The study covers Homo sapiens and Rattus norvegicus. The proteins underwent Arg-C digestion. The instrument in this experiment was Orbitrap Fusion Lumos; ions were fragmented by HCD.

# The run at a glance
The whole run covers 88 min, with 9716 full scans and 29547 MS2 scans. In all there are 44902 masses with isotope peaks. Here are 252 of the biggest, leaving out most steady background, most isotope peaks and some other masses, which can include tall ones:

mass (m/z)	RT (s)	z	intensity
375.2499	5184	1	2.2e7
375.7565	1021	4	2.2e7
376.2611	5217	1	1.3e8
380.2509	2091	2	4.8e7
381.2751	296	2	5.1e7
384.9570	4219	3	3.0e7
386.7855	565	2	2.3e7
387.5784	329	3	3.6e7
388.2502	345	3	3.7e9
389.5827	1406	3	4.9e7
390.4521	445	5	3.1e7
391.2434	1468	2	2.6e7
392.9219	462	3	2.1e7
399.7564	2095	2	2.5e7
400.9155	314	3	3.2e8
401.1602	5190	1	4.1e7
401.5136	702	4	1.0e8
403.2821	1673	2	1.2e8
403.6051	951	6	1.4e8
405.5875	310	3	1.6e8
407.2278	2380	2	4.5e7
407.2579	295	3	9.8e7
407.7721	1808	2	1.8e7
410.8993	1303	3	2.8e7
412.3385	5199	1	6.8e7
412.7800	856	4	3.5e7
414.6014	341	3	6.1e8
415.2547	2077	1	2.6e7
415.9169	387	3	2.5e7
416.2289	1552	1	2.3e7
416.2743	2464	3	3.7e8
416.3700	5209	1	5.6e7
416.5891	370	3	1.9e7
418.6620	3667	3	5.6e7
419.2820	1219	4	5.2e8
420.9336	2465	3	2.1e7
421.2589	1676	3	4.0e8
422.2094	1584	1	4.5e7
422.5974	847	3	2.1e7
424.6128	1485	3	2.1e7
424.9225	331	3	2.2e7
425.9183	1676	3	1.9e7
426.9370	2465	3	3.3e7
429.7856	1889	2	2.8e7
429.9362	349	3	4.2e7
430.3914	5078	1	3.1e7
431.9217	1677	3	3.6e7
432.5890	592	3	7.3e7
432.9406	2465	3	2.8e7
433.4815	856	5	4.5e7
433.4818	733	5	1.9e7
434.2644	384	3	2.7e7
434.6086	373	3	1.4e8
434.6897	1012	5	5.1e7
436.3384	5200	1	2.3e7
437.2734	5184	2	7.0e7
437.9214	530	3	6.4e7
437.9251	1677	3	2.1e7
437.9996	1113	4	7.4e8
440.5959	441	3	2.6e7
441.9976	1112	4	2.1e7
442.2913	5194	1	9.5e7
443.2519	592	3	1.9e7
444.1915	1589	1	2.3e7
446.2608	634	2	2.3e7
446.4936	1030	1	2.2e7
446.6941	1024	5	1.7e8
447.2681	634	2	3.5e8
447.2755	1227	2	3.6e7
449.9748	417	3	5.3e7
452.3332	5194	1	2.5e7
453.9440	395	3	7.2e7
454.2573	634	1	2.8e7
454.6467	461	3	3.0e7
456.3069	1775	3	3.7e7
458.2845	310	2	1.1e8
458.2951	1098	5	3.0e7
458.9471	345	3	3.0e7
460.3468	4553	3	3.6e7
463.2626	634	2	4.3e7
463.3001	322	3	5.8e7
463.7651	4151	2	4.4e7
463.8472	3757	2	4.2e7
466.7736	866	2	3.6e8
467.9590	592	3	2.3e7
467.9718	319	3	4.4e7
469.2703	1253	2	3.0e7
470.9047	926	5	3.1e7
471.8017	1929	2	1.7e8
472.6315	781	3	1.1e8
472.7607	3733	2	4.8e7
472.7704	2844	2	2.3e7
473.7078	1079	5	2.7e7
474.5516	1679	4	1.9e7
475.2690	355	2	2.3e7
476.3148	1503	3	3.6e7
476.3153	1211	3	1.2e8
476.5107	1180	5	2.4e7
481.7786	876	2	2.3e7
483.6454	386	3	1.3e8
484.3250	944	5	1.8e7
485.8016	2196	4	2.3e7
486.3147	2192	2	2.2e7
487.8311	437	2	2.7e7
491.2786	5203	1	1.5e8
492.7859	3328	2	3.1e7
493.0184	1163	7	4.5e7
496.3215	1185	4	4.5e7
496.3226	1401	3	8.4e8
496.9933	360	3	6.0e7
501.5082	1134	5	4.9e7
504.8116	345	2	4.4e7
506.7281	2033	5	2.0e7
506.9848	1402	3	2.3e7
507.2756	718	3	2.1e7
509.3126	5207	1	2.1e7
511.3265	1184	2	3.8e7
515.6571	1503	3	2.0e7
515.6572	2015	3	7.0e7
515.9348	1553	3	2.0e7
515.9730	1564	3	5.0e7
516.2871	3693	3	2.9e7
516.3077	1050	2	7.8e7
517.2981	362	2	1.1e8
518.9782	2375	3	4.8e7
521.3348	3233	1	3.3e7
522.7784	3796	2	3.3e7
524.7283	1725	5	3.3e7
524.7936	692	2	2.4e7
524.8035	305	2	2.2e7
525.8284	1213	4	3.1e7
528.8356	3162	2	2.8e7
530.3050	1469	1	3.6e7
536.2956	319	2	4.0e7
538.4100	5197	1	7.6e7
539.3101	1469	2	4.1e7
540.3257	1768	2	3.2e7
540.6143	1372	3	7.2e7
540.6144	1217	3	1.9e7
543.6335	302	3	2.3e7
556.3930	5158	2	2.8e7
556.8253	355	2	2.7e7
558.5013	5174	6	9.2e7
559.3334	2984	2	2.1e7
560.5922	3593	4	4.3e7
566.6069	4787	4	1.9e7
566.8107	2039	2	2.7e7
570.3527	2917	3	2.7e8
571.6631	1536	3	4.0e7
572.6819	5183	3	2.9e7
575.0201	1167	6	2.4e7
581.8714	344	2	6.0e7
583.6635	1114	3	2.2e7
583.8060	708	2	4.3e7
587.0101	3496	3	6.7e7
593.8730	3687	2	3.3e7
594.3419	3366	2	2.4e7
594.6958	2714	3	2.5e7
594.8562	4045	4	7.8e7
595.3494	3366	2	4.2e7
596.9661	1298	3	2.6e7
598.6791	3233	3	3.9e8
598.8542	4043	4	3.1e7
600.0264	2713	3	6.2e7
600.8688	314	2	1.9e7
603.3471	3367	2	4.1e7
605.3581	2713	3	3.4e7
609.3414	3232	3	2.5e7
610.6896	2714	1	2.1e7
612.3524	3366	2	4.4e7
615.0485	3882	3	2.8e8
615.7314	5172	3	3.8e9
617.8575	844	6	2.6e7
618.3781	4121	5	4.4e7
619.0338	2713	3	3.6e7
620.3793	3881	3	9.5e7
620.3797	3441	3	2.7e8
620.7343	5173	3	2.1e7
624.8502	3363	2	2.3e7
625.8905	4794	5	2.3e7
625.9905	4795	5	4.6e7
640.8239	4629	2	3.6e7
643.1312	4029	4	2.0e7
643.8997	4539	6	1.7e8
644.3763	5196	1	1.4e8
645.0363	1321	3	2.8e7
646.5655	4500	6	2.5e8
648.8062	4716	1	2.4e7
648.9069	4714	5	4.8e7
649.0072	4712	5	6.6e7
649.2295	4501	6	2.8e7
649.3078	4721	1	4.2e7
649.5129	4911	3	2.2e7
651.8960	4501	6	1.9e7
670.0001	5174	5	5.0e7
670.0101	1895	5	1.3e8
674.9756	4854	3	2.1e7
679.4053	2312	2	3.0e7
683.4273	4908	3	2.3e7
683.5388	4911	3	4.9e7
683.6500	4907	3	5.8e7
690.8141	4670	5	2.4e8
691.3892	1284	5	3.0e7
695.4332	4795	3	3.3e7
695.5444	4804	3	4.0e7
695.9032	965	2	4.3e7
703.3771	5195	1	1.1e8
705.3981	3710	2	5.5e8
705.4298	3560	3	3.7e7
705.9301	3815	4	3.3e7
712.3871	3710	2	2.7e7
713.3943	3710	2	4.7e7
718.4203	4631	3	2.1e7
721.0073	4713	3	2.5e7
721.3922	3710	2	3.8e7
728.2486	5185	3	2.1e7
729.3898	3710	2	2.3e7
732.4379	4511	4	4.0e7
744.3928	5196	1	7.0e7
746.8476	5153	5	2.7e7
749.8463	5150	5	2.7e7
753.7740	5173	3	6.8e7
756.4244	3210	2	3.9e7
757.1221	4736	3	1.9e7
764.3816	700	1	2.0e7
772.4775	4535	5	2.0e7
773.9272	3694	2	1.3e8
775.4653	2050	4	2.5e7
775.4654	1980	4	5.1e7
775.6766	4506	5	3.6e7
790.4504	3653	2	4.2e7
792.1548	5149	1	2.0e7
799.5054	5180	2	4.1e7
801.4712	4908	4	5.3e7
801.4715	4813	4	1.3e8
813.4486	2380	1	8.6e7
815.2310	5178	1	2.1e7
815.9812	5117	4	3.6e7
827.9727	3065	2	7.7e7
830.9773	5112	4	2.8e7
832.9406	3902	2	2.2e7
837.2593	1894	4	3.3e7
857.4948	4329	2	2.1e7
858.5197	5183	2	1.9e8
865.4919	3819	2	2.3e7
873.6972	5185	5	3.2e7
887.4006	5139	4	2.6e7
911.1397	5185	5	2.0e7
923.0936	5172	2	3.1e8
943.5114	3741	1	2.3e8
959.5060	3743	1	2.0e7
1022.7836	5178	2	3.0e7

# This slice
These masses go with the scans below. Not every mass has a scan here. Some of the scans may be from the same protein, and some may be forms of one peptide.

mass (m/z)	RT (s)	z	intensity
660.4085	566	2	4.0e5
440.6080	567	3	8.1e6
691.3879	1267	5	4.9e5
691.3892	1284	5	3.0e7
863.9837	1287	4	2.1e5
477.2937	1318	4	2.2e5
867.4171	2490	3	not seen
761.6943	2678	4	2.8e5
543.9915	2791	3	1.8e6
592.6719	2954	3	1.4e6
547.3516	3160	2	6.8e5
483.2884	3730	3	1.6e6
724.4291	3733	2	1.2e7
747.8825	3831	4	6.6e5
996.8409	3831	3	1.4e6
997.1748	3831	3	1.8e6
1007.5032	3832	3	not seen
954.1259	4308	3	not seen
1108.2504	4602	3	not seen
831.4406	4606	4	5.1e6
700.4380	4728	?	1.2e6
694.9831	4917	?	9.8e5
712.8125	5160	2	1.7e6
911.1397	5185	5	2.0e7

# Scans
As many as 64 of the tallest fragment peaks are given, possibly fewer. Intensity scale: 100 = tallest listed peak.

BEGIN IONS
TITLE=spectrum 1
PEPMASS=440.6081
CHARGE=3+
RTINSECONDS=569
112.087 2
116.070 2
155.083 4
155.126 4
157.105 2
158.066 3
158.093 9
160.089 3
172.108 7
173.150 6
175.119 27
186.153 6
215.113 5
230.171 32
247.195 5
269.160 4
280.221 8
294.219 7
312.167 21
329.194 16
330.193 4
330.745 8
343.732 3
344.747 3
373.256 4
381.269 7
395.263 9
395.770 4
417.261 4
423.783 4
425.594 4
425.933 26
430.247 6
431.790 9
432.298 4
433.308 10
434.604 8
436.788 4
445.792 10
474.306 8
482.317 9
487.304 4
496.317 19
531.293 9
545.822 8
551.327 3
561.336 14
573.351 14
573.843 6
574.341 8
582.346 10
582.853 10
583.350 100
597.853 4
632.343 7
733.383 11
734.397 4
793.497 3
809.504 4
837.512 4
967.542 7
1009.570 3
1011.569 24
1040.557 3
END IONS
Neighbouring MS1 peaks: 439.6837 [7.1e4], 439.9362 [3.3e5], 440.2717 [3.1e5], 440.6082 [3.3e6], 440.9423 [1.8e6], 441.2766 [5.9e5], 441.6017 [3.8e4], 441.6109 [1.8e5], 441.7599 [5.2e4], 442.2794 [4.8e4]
Possible peptides:
#1 (tmt)-K(tmt)TTTTPGR (prob. 0.99)
From: High mobility group protein HMG-I/HMG-Y (HMGA1, P17096, Homo sapiens)
Labelled peaks: 175.119 [y1+], 329.194 [y3+], 430.247 [y4+], 531.293 [y5+], 632.343 [y6+], 733.383 [y7+], 294.219 [b1++], 344.747 [b2++], 395.263 [b3++], 445.792 [b4++], 496.317 [b5++], 573.351 [b7++], 158.093 [y1-NH3+], 215.113 [y2-NH3+], 312.167 [y3-NH3+], 436.788 [b4-H2O++], 487.304 [b5-H2O++], 434.604 [p-H2O+++], 112.087 [imm(R-NH3)], 230.171 [cleaved tag]

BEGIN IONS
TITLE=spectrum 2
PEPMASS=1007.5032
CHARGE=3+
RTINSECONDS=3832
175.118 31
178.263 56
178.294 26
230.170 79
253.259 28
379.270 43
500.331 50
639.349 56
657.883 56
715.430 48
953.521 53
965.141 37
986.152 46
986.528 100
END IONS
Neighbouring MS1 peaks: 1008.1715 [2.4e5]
Possible peptides:
#1 [+229.1629]-GK[+229.1629]LIEAEDNM[+15.9949]NCQM[+15.9949]SNITVTYR (prob. 0.90)
From: Small nuclear ribonucleoprotein Sm D3 (SNRPD3, P62318, Homo sapiens)
Labelled peaks: 175.118 [y1+], 639.349 [y5+], 379.270 [b3++], 500.331 [b5++], 657.883 [b8++], 230.170 [cleaved tag]

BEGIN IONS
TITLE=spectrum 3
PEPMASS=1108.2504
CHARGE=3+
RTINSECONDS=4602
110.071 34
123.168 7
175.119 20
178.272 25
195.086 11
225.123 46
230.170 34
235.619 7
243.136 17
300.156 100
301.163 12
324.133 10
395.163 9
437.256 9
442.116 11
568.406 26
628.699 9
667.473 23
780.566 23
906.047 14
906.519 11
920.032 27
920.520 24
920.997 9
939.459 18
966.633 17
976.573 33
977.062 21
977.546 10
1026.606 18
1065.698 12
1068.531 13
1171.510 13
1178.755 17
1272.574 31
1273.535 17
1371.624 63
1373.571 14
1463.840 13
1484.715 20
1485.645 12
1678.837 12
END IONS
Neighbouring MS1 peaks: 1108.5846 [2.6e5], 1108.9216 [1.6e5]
Possible peptides:
#1 [+42.0106]-SIGVPIK[+229.1629]VLHEAEGHIVTCETNTGEVYR (prob. 0.90)
From: Small nuclear ribonucleoprotein Sm D3 (SNRPD3, P62318, Homo sapiens)
Labelled peaks: 175.119 [y1+], 437.256 [y3+], 939.459 [y8+], 1171.510 [y10+], 1272.574 [y11+], 1371.624 [y12+], 1484.715 [y13+], 243.136 [b2+], 300.156 [b3+], 966.633 [b7+], 1065.698 [b8+], 1178.755 [b9+], 920.032 [b15++], 976.573 [b16++], 225.123 [b2-H2O+], 324.133 [internal EGH], 568.406 [internal PIK[+229.1629]], 667.473 [internal VPIK[+229.1629]], 780.566 [internal PIK[+229.1629]VL], 110.071 [imm(H)]

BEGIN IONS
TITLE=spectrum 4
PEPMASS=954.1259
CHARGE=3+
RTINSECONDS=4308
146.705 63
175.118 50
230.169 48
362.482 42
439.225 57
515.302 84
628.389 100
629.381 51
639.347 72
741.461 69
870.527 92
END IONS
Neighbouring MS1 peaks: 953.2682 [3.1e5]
Possible peptides:
#1 [+229.1629]-GK[+100.0160]LIEAEDNMNCQMSNITVTYR via the M+1 peak (prob. 0.40)
From: Small nuclear ribonucleoprotein Sm D3 (SNRPD3, P62318, Homo sapiens), if the peptide is right
Labelled peaks: 175.118 [y1+], 439.225 [y3+], 639.347 [y5+], 515.302 [b2+], 628.389 [b3+], 741.461 [b4+], 870.527 [b5+], 230.169 [cleaved tag]

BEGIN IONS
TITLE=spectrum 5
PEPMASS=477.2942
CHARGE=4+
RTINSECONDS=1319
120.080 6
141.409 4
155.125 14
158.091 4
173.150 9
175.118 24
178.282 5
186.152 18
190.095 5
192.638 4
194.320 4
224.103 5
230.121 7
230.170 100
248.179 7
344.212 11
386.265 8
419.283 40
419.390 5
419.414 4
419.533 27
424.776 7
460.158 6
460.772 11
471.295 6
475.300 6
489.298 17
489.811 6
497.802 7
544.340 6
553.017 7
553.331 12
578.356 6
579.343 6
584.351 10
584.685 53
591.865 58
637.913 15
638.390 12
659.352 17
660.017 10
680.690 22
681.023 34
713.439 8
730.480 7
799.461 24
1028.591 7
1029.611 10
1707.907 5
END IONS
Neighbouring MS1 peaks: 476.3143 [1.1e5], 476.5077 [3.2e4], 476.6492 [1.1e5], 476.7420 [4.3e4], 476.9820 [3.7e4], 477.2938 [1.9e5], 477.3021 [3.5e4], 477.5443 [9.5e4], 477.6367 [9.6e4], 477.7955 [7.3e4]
Possible peptides:
#1 (tmt)-NFK(tmt)EQAPK(tmt)TR (prob. 0.90)
From: Serum response factor-binding protein 1 (SRFBP1, Q8NEF9, Homo sapiens)
Labelled peaks: 175.118 [y1+], 730.480 [y4+], 344.212 [b1+], 424.776 [b3++], 489.298 [b4++], 553.331 [b5++], 544.340 [b8+++], 158.091 [y1-NH3+], 713.439 [y4-NH3+], 120.080 [imm(F)], 230.170 [cleaved tag]

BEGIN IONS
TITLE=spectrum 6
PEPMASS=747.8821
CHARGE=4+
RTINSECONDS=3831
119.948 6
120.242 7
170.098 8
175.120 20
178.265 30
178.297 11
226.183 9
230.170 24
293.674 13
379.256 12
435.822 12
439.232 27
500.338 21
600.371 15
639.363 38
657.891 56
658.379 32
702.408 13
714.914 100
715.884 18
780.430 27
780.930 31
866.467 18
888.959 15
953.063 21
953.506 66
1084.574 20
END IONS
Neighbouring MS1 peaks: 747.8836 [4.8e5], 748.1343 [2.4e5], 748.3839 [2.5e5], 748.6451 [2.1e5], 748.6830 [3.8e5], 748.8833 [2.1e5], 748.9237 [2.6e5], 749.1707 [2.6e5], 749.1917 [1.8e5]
Relative to scan 2, this peptide measures about 31.99 Da lighter. Shared peaks include scan 2's b5++, b8++ and y1+.
Possible peptides:
#1 [+229.1629]-GK[+229.1629]LIEAEDNMNCQMSNITVTYR (prob. 0.90)
From: Small nuclear ribonucleoprotein Sm D3 (SNRPD3, P62318, Homo sapiens)
Labelled peaks: 175.120 [y1+], 439.232 [y3+], 866.467 [y7+], 953.506 [y8+], 500.338 [b5++], 600.371 [b7++], 657.891 [b8++], 714.914 [b9++], 780.430 [b10++], 888.959 [b12++], 230.170 [cleaved tag], 780.930 [b10++ isotope]

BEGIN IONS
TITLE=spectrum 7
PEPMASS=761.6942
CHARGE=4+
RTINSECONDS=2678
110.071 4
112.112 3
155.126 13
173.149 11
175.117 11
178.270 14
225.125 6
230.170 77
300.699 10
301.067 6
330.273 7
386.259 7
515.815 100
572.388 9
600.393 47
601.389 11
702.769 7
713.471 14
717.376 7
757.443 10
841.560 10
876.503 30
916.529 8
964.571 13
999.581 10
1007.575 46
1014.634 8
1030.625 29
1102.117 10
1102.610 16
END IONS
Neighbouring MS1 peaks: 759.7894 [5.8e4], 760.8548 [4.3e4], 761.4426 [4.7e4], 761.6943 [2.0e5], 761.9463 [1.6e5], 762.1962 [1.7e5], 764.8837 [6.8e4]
Possible peptides:
#1 (ac)-SLK(tmt)LQASNVTNK(tmt)NDPK(tmt)SINSR (prob. 0.90)
From: RNA-binding protein Raly (RALY, Q9UKM9, Homo sapiens)
Labelled peaks: 175.117 [y1+], 1030.625 [y7+], 515.815 [y7++], 916.529 [y12++], 1102.117 [y16++], 600.393 [b3+], 300.699 [b3++], 713.471 [b4+], 1007.575 [b14++], 225.125 [b2-H2O+], 757.443 [p-NH3++++], 230.170 [cleaved tag], 1102.610 [y16++ isotope]

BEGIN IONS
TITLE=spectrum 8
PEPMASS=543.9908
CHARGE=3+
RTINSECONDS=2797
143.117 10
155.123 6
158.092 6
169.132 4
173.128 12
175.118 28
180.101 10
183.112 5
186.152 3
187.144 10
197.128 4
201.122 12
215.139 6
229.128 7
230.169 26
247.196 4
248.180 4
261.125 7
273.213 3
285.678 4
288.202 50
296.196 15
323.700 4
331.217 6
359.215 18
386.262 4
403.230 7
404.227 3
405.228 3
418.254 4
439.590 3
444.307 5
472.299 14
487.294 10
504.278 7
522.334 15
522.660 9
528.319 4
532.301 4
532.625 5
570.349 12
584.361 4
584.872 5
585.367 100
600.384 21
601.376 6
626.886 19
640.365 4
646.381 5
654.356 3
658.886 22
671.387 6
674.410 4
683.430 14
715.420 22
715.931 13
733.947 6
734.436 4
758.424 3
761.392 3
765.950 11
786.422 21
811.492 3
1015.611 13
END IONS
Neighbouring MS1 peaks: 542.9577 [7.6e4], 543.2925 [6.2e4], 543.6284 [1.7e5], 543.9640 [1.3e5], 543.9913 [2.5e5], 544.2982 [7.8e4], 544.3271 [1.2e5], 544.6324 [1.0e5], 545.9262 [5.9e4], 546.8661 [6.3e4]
Possible peptides: not identified

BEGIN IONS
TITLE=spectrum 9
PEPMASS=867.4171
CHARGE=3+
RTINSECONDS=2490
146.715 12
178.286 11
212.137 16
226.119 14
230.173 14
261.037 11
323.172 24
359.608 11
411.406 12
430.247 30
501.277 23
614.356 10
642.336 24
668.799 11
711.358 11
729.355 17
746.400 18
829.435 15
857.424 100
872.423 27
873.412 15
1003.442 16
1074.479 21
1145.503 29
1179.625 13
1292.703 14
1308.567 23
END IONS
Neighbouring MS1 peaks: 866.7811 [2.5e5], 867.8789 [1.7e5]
Possible peptides:
#1 (tmt)-GPEESQPPQLYAADEEEAPGTR (prob. 0.90)
From: Exosome complex component MTR3 (EXOSC6, Q5RKV6, Homo sapiens)
Labelled peaks: 430.247 [y4+], 501.277 [y5+], 1003.442 [y9+], 1074.479 [y10+], 1145.503 [y11+], 1308.567 [y12+], 872.423 [y16++], 642.336 [b4+], 729.355 [b5+], 857.424 [b6+], 711.358 [b5-H2O+], 829.435 [a6+], 226.119 [internal QP], 323.172 [internal QPP], 230.173 [cleaved tag]

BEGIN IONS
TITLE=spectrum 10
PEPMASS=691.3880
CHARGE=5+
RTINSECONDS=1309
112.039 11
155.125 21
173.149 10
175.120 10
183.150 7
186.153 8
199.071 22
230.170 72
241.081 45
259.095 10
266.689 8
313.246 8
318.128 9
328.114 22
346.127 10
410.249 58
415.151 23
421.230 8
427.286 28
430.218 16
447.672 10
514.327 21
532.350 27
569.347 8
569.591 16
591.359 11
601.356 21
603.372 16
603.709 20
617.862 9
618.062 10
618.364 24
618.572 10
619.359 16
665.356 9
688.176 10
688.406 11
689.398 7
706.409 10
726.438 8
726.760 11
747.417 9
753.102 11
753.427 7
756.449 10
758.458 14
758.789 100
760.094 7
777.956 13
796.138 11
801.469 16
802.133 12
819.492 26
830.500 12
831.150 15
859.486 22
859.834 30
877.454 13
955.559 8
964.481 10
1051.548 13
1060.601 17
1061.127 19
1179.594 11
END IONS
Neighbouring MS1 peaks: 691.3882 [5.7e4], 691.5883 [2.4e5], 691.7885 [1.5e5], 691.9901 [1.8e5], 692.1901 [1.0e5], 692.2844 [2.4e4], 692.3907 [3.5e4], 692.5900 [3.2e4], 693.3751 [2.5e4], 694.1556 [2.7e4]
Possible peptides:
#1 (ac)-SESSSK(tmt)SSQPLASK(tmt)QEK(tmt)DGTEK(tmt)R (prob. 0.90)
From: High mobility group protein HMG-I/HMG-Y (HMGA1, P17096, Homo sapiens)
Labelled peaks: 175.120 [y1+], 266.689 [y2++], 819.492 [y5+], 410.249 [y5++], 726.438 [y13+++], 758.789 [y14+++], 801.469 [y15+++], 859.486 [y17+++], 259.095 [b2+], 346.127 [b3+], 877.454 [b6+], 964.481 [b7+], 241.081 [b2-H2O+], 328.114 [b3-H2O+], 415.151 [b4-H2O+], 430.218 [b6-H2O++], 318.128 [a3+], 619.359 [internal SSSK(tmt)], 230.170 [cleaved tag]

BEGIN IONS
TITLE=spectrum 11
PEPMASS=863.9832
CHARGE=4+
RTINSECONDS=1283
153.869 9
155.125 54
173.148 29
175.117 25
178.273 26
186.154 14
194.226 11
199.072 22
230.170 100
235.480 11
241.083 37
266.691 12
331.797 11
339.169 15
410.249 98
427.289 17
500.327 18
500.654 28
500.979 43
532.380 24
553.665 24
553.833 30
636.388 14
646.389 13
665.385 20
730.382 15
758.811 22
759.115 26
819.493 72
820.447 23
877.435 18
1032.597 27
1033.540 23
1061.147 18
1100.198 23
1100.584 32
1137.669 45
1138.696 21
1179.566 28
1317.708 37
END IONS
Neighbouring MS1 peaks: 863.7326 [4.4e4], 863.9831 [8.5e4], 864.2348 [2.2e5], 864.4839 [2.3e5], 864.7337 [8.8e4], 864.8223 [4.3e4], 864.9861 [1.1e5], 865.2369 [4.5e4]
Same neutral mass as scan 10, at another charge and at about the same time. Recurring here: that scan's b6+, y1+, y2++, y5+ and y5++.
Possible peptides:
#1 (ac)-SESSSK(tmt)SSQPLASK(tmt)QEK(tmt)DGTEK(tmt)R (prob. 0.90)
From: High mobility group protein HMG-I/HMG-Y (HMGA1, P17096, Homo sapiens)
Labelled peaks: 175.117 [y1+], 532.380 [y2+], 266.691 [y2++], 819.493 [y5+], 410.249 [y5++], 646.389 [y7++], 1032.597 [y12++], 1137.669 [y14++], 877.435 [b6+], 1179.566 [b9+], 1317.708 [b18++], 241.083 [b2-H2O+], 230.170 [cleaved tag]

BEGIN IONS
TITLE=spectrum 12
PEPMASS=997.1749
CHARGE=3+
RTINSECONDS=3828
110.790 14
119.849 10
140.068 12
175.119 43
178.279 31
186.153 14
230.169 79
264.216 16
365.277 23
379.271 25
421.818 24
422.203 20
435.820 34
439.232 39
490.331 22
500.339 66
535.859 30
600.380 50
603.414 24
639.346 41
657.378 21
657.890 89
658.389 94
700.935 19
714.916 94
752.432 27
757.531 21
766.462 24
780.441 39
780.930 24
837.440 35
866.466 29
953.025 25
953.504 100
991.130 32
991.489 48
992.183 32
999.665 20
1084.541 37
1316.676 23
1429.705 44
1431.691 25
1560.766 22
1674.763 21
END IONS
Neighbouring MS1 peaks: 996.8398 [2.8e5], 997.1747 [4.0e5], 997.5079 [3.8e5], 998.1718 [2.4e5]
Possible peptides:
#1 [+229.1629]-GK[+229.1629]LIEAEDNMNCQMSNITVTYR via the M+1 peak (prob. 0.90)
From: Small nuclear ribonucleoprotein Sm D3 (SNRPD3, P62318, Homo sapiens)
Labelled peaks: 175.119 [y1+], 439.232 [y3+], 639.346 [y5+], 752.432 [y6+], 866.466 [y7+], 953.504 [y8+], 1084.541 [y9+], 1674.763 [y14+], 757.531 [b3+], 379.271 [b3++], 435.820 [b4++], 999.665 [b5+], 500.339 [b5++], 535.859 [b6++], 600.380 [b7++], 657.890 [b8++], 714.916 [b9++], 780.441 [b10++], 837.440 [b11++], 422.203 [y3-NH3+], 230.169 [cleaved tag], 658.389 [b8++ isotope]

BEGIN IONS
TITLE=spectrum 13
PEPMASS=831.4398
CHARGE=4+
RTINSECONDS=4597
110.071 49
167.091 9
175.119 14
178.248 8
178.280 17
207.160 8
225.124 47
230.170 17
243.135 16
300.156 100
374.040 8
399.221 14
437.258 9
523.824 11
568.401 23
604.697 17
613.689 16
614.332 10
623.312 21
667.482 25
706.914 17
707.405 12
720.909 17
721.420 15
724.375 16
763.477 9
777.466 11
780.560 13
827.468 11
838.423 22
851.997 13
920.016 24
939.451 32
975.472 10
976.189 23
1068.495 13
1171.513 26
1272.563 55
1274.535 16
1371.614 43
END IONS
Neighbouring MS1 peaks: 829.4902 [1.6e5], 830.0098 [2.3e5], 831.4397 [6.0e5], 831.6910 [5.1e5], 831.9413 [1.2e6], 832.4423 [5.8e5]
Same neutral mass as scan 3, at another charge and at about the same time. Recurring here: that scan's b3+, b15++, y1+, y3+, y8+, y10+, y11+ and y12+.
Possible peptides:
#1 [+42.0106]-SIGVPIK[+229.1629]VLHEAEGHIVTCETNTGEVYR (prob. 0.90)
From: Small nuclear ribonucleoprotein Sm D3 (SNRPD3, P62318, Homo sapiens)
Labelled peaks: 175.119 [y1+], 437.258 [y3+], 623.312 [y5+], 724.375 [y6+], 939.451 [y8+], 1068.495 [y9+], 1171.513 [y10+], 1272.563 [y11+], 1371.614 [y12+], 243.135 [b2+], 300.156 [b3+], 399.221 [b4+], 920.016 [b15++], 613.689 [b15+++], 225.124 [b2-H2O+], 568.401 [internal PIK[+229.1629]], 780.560 [internal PIK[+229.1629]VL], 110.071 [imm(H)], 230.170 [cleaved tag]

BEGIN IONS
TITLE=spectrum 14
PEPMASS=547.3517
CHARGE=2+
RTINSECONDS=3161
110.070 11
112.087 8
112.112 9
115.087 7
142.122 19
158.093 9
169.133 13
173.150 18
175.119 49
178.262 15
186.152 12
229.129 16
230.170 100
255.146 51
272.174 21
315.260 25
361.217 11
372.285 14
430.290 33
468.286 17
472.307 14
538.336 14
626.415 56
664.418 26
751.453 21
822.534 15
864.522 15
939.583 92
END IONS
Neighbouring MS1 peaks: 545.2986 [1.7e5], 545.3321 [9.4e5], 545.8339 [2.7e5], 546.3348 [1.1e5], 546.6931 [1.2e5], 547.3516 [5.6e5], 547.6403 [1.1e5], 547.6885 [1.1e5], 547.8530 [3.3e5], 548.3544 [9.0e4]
Possible peptides:
#1 (tmt)-LSPVPVPR (prob. 0.99)
From: RNA-binding protein Raly (RALY, Q9UKM9, Homo sapiens)
Labelled peaks: 175.119 [y1+], 272.174 [y2+], 664.418 [y6+], 751.453 [y7+], 430.290 [b2+], 626.415 [b4+], 822.534 [b6+], 158.093 [y1-NH3+], 255.146 [y2-NH3+], 315.260 [a1+], 112.087 [imm(R-NH3)], 230.170 [cleaved tag]

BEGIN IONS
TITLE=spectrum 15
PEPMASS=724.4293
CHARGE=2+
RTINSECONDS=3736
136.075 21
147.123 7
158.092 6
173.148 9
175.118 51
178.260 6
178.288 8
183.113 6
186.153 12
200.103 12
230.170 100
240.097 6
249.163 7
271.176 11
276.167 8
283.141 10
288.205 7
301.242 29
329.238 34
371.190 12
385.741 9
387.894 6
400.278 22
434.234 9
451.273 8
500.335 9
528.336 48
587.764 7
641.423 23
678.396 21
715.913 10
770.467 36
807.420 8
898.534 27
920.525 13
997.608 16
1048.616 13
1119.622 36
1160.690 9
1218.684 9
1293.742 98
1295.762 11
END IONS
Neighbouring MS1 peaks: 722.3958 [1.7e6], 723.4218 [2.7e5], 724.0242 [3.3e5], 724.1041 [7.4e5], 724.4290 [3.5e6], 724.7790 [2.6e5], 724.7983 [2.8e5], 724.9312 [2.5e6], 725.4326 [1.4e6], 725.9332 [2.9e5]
Possible peptides:
#1 (tmt)-VAQLEQVYIR (prob. 0.99)
From: Small nuclear ribonucleoprotein Sm D3 (SNRPD3, P62318, Homo sapiens)
Labelled peaks: 175.118 [y1+], 288.205 [y2+], 451.273 [y3+], 678.396 [y5+], 920.525 [y7+], 1119.622 [y9+], 329.238 [b1+], 400.278 [b2+], 528.336 [b3+], 641.423 [b4+], 770.467 [b5+], 898.534 [b6+], 997.608 [b7+], 158.092 [y1-NH3+], 271.176 [y2-NH3+], 301.242 [a1+], 500.335 [a3+], 715.913 [p-NH3++], 200.103 [internal AQ], 136.075 [imm(Y)], 230.170 [cleaved tag]

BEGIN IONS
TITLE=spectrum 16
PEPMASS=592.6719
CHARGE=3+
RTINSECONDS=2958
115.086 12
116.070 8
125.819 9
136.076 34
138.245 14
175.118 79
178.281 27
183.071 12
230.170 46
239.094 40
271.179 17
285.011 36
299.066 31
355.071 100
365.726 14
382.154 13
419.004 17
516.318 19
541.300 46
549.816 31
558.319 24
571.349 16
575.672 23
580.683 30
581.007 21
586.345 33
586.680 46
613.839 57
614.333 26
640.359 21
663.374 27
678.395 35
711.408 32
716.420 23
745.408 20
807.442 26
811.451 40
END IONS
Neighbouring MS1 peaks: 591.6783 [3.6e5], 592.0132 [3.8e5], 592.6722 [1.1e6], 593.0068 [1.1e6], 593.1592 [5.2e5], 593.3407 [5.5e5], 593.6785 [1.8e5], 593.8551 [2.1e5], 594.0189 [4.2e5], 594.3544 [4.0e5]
Possible peptides:
#1 (tmt)-DGRVAQLEQVYIR (prob. 0.99)
From: Small nuclear ribonucleoprotein Sm D3 (SNRPD3, P62318, Homo sapiens)
Labelled peaks: 175.118 [y1+], 678.395 [y5+], 807.442 [y6+], 716.420 [y12++], 558.319 [b3+], 549.816 [b8++], 613.839 [b9++], 663.374 [b10++], 271.179 [y2-NH3+], 541.300 [b3-NH3+], 640.359 [b4-NH3+], 711.408 [b5-NH3+], 136.076 [imm(Y)], 230.170 [cleaved tag]

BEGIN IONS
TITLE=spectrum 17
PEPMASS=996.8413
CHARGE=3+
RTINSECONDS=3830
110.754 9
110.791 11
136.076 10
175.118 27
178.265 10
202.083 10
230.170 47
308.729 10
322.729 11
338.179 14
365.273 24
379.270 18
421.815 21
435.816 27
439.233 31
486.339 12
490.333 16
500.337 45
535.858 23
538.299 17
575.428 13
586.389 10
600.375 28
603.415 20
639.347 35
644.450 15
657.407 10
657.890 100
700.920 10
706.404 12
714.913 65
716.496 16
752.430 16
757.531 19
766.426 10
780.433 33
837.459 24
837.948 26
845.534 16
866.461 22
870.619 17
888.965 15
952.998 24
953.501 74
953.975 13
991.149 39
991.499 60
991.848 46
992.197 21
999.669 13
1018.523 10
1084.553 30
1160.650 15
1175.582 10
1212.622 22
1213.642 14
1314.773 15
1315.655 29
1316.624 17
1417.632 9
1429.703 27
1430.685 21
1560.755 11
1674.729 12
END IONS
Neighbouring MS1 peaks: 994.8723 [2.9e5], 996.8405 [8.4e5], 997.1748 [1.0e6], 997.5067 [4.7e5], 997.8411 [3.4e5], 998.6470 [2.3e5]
The same neutral mass as scan 6, in a different charge state and at about the same time. The peaks in common include that scan's b8++, b9++, b10++, b12++, y1+, y3+, y7+ and y8+.
Possible peptides:
#1 [+229.1629]-GK[+229.1629]LIEAEDNMNCQMSNITVTYR (prob. 0.90)
From: Small nuclear ribonucleoprotein Sm D3 (SNRPD3, P62318, Homo sapiens)
Labelled peaks: 175.118 [y1+], 338.179 [y2+], 439.233 [y3+], 538.299 [y4+], 639.347 [y5+], 752.430 [y6+], 866.461 [y7+], 953.501 [y8+], 1084.553 [y9+], 1212.622 [y10+], 1674.729 [y14+], 644.450 [b2+], 322.729 [b2++], 757.531 [b3+], 379.270 [b3++], 870.619 [b4+], 435.816 [b4++], 999.669 [b5+], 500.337 [b5++], 535.858 [b6++], 600.375 [b7++], 1314.773 [b8+], 657.890 [b8++], 714.913 [b9++], 780.433 [b10++], 837.459 [b11++], 888.965 [b12++], 952.998 [b13++], 1018.523 [b14++], 1175.582 [b17++], 706.404 [b9-NH3++], 991.149 [p-NH3+++], 202.083 [internal SN], 136.076 [imm(Y)], 230.170 [cleaved tag]

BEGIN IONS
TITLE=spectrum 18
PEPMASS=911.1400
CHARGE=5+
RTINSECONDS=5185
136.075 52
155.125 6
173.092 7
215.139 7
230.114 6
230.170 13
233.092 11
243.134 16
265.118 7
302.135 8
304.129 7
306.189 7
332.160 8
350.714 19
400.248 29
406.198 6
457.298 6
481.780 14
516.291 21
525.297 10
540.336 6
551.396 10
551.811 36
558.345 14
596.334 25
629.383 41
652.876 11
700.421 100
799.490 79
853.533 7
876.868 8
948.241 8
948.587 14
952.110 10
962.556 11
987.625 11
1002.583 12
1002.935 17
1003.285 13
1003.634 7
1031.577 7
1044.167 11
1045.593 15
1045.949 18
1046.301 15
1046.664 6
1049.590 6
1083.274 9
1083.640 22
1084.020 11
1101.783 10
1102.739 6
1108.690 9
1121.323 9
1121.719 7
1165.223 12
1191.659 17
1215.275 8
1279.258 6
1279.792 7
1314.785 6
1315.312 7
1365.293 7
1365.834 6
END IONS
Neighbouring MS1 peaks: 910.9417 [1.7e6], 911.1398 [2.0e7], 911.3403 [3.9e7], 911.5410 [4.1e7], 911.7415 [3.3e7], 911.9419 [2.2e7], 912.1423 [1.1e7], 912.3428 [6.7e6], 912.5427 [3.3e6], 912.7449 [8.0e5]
Possible peptides:
#1 (tmt)-VGATAAVYSAAILEYLTAEVLELAGNASK(tmt)DLK(tmt)VK(tmt)R (prob. 0.90)
From: Histone H2A.Z (H2AZ1, P0C0S5, Homo sapiens) (or a close relative)
Labelled peaks: 1101.783 [y5+], 551.396 [y5++], 952.110 [y11++], 987.625 [y12++], 1044.167 [y13++], 1108.690 [y14++], 1165.223 [y15++], 1314.785 [y18++], 876.868 [y18+++], 948.241 [y20+++], 457.298 [b3+], 558.345 [b4+], 629.383 [b5+], 700.421 [b6+], 799.490 [b7+], 962.556 [b8+], 1049.590 [b9+], 1191.659 [b11+], 540.336 [b4-H2O+], 1031.577 [b9-H2O+], 173.092 [internal AT], 215.139 [internal LT], 230.114 [internal GAT], 243.134 [internal LE], 302.135 [internal TAE], 406.198 [internal LEY], 136.075 [imm(Y)], 230.170 [cleaved tag]

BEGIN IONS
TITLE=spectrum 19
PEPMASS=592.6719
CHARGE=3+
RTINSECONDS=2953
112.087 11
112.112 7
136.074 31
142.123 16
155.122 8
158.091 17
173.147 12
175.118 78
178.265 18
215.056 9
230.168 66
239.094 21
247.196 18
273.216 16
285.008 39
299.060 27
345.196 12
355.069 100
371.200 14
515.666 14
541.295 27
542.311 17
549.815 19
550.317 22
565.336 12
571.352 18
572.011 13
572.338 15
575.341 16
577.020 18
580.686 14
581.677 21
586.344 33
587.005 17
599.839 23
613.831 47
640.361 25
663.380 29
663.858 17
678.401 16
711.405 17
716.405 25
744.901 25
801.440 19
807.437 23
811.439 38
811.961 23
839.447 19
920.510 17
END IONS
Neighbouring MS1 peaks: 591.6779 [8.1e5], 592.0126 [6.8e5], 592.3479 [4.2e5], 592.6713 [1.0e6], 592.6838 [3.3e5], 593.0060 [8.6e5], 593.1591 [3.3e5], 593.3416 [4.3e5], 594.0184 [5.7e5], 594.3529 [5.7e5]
The same precursor as scan 16 and at about the same time. Recurring here: that scan's b8++, b9++, b10++, y1+, y5+, y6+ and y12++.
Possible peptides:
#1 (tmt)-DGRVAQLEQVYIR (prob. 0.99)
From: Small nuclear ribonucleoprotein Sm D3 (SNRPD3, P62318, Homo sapiens)
Labelled peaks: 175.118 [y1+], 678.401 [y5+], 807.437 [y6+], 920.510 [y7+], 716.405 [y12++], 345.196 [b1+], 549.815 [b8++], 613.831 [b9++], 663.380 [b10++], 744.901 [b11++], 801.440 [b12++], 158.091 [y1-NH3+], 541.295 [b3-NH3+], 640.361 [b4-NH3+], 711.405 [b5-NH3+], 839.447 [b6-NH3+], 587.005 [p-NH3+++], 112.087 [imm(R-NH3)], 136.074 [imm(Y)], 230.168 [cleaved tag], 550.317 [b8++ isotope]

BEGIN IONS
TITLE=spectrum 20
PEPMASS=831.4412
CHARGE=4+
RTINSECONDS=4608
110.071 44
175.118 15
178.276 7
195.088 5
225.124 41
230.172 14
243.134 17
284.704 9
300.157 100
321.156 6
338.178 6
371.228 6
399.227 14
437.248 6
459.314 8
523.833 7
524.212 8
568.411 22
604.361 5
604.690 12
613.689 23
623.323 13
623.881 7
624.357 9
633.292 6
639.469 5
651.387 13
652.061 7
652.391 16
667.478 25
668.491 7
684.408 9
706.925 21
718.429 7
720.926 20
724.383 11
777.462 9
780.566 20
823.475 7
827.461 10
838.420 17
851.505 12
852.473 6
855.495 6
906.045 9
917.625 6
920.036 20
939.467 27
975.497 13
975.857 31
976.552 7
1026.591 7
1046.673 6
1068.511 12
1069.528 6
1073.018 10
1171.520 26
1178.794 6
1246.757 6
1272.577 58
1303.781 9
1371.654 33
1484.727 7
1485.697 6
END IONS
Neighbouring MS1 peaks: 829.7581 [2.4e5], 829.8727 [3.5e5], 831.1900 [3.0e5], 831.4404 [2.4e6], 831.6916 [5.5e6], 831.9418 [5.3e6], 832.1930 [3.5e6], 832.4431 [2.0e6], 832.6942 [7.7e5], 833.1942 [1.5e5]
Same precursor as scan 13 and at about the same time. Shared peaks include scan 13's y1+, y3+, y5+, y6+, y8+, y9+, y10+ and y11+.
Possible peptides:
#1 [+42.0106]-SIGVPIK[+229.1629]VLHEAEGHIVTCETNTGEVYR (prob. 0.90)
From: Small nuclear ribonucleoprotein Sm D3 (SNRPD3, P62318, Homo sapiens)
Labelled peaks: 175.118 [y1+], 338.178 [y2+], 437.248 [y3+], 623.323 [y5+], 724.383 [y6+], 838.420 [y7+], 939.467 [y8+], 1068.511 [y9+], 1171.520 [y10+], 1272.577 [y11+], 1371.654 [y12+], 1484.727 [y13+], 1073.018 [y19++], 975.497 [y24+++], 243.134 [b2+], 300.157 [b3+], 399.227 [b4+], 1178.794 [b9+], 851.505 [b14++], 920.036 [b15++], 613.689 [b15+++], 976.552 [b16++], 651.387 [b16+++], 684.408 [b17+++], 321.156 [y2-NH3+], 225.124 [b2-H2O+], 568.411 [internal PIK[+229.1629]], 667.478 [internal VPIK[+229.1629]], 780.566 [internal PIK[+229.1629]VL], 917.625 [internal PIK[+229.1629]VLH], 110.071 [imm(H)], 230.172 [cleaved tag]

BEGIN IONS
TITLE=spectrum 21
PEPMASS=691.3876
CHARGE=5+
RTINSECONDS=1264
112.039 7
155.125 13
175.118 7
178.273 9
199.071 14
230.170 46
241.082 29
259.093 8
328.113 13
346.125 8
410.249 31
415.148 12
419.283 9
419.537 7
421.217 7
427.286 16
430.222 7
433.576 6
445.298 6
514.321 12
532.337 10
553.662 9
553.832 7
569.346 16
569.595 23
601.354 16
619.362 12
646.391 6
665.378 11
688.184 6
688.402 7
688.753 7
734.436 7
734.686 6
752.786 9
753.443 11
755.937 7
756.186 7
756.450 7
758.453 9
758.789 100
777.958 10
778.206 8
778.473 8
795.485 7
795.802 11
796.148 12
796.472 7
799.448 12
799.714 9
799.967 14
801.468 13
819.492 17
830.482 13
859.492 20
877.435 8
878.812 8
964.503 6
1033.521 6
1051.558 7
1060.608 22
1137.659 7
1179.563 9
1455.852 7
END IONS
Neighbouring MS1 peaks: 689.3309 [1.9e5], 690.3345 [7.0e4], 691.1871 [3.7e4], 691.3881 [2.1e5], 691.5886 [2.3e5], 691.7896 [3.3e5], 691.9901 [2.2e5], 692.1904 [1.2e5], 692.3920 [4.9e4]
Same precursor as scan 10. Recurring here: scan 10's b3+, b6+, y1+, y5+, y5++, y14+++, y15+++ and y17+++.
Possible peptides:
#1 (ac)-SESSSK(tmt)SSQPLASK(tmt)QEK(tmt)DGTEK(tmt)R (prob. 0.90)
From: High mobility group protein HMG-I/HMG-Y (HMGA1, P17096, Homo sapiens)
Labelled peaks: 175.118 [y1+], 819.492 [y5+], 410.249 [y5++], 646.391 [y7++], 1137.659 [y14++], 758.789 [y14+++], 801.468 [y15+++], 830.482 [y16+++], 859.492 [y17+++], 259.093 [b2+], 346.125 [b3+], 877.435 [b6+], 1179.563 [b9+], 878.812 [b18+++], 241.082 [b2-H2O+], 328.113 [b3-H2O+], 415.148 [b4-H2O+], 430.222 [b6-H2O++], 619.362 [internal SSSK(tmt)], 230.170 [cleaved tag]

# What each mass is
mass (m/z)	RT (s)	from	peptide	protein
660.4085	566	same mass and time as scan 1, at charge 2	(tmt)-K(tmt)TTTTPGR	HMGA1
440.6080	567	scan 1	(tmt)-K(tmt)TTTTPGR	HMGA1
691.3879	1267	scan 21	(ac)-SESSSK(tmt)SSQPLASK(tmt)QEK(tmt)DGTEK(tmt)R	HMGA1
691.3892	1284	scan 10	(ac)-SESSSK(tmt)SSQPLASK(tmt)QEK(tmt)DGTEK(tmt)R	HMGA1
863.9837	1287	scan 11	(ac)-SESSSK(tmt)SSQPLASK(tmt)QEK(tmt)DGTEK(tmt)R	HMGA1
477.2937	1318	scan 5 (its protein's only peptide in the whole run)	(tmt)-NFK(tmt)EQAPK(tmt)TR	SRFBP1 (rests on one peptide)
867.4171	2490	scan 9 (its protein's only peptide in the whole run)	(tmt)-GPEESQPPQLYAADEEEAPGTR	EXOSC6 (rests on one peptide)
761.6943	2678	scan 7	(ac)-SLK(tmt)LQASNVTNK(tmt)NDPK(tmt)SINSR	RALY
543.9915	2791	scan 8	unknown	-
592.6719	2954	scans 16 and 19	(tmt)-DGRVAQLEQVYIR	SNRPD3
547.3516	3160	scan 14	(tmt)-LSPVPVPR	RALY
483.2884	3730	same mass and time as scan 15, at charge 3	(tmt)-VAQLEQVYIR	SNRPD3
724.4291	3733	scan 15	(tmt)-VAQLEQVYIR	SNRPD3
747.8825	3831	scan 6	[+229.1629]-GK[+229.1629]LIEAEDNMNCQMSNITVTYR	SNRPD3
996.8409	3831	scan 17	[+229.1629]-GK[+229.1629]LIEAEDNMNCQMSNITVTYR	SNRPD3
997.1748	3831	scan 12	[+229.1629]-GK[+229.1629]LIEAEDNMNCQMSNITVTYR via the M+1 peak	SNRPD3
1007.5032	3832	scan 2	[+229.1629]-GK[+229.1629]LIEAEDNM[+15.9949]NCQM[+15.9949]SNITVTYR	SNRPD3
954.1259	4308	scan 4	[+229.1629]-GK[+100.0160]LIEAEDNMNCQMSNITVTYR via the M+1 peak (only a guess)	SNRPD3, if the peptide is right
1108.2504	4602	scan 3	[+42.0106]-SIGVPIK[+229.1629]VLHEAEGHIVTCETNTGEVYR	SNRPD3
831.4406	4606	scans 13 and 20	[+42.0106]-SIGVPIK[+229.1629]VLHEAEGHIVTCETNTGEVYR	SNRPD3
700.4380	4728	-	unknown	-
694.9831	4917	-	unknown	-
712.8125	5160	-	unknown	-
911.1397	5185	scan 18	(tmt)-VGATAAVYSAAILEYLTAEVLELAGNASK(tmt)DLK(tmt)VK(tmt)R	H2AZ1 (or a close relative)

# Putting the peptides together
- Scans 1, 10, 11 and 21: 2 peptides of High mobility group protein HMG-I/HMG-Y (HMGA1, P17096, Homo sapiens). These scans cover residues 2-24 and 74-81 of its 107 residues.
- Scans 2, 3, 6, 12, 13, 15, 16, 17, 19 and 20: 4 peptides of Small nuclear ribonucleoprotein Sm D3 (SNRPD3, P62318, Homo sapiens). These scans cover residues 2-64 of its 126 residues. Scan 4 may belong here too.
- Scans 7 and 14: 2 peptides of RNA-binding protein Raly (RALY, Q9UKM9, Homo sapiens). These scans cover residues 2-22 and 134-141 of its 306 residues.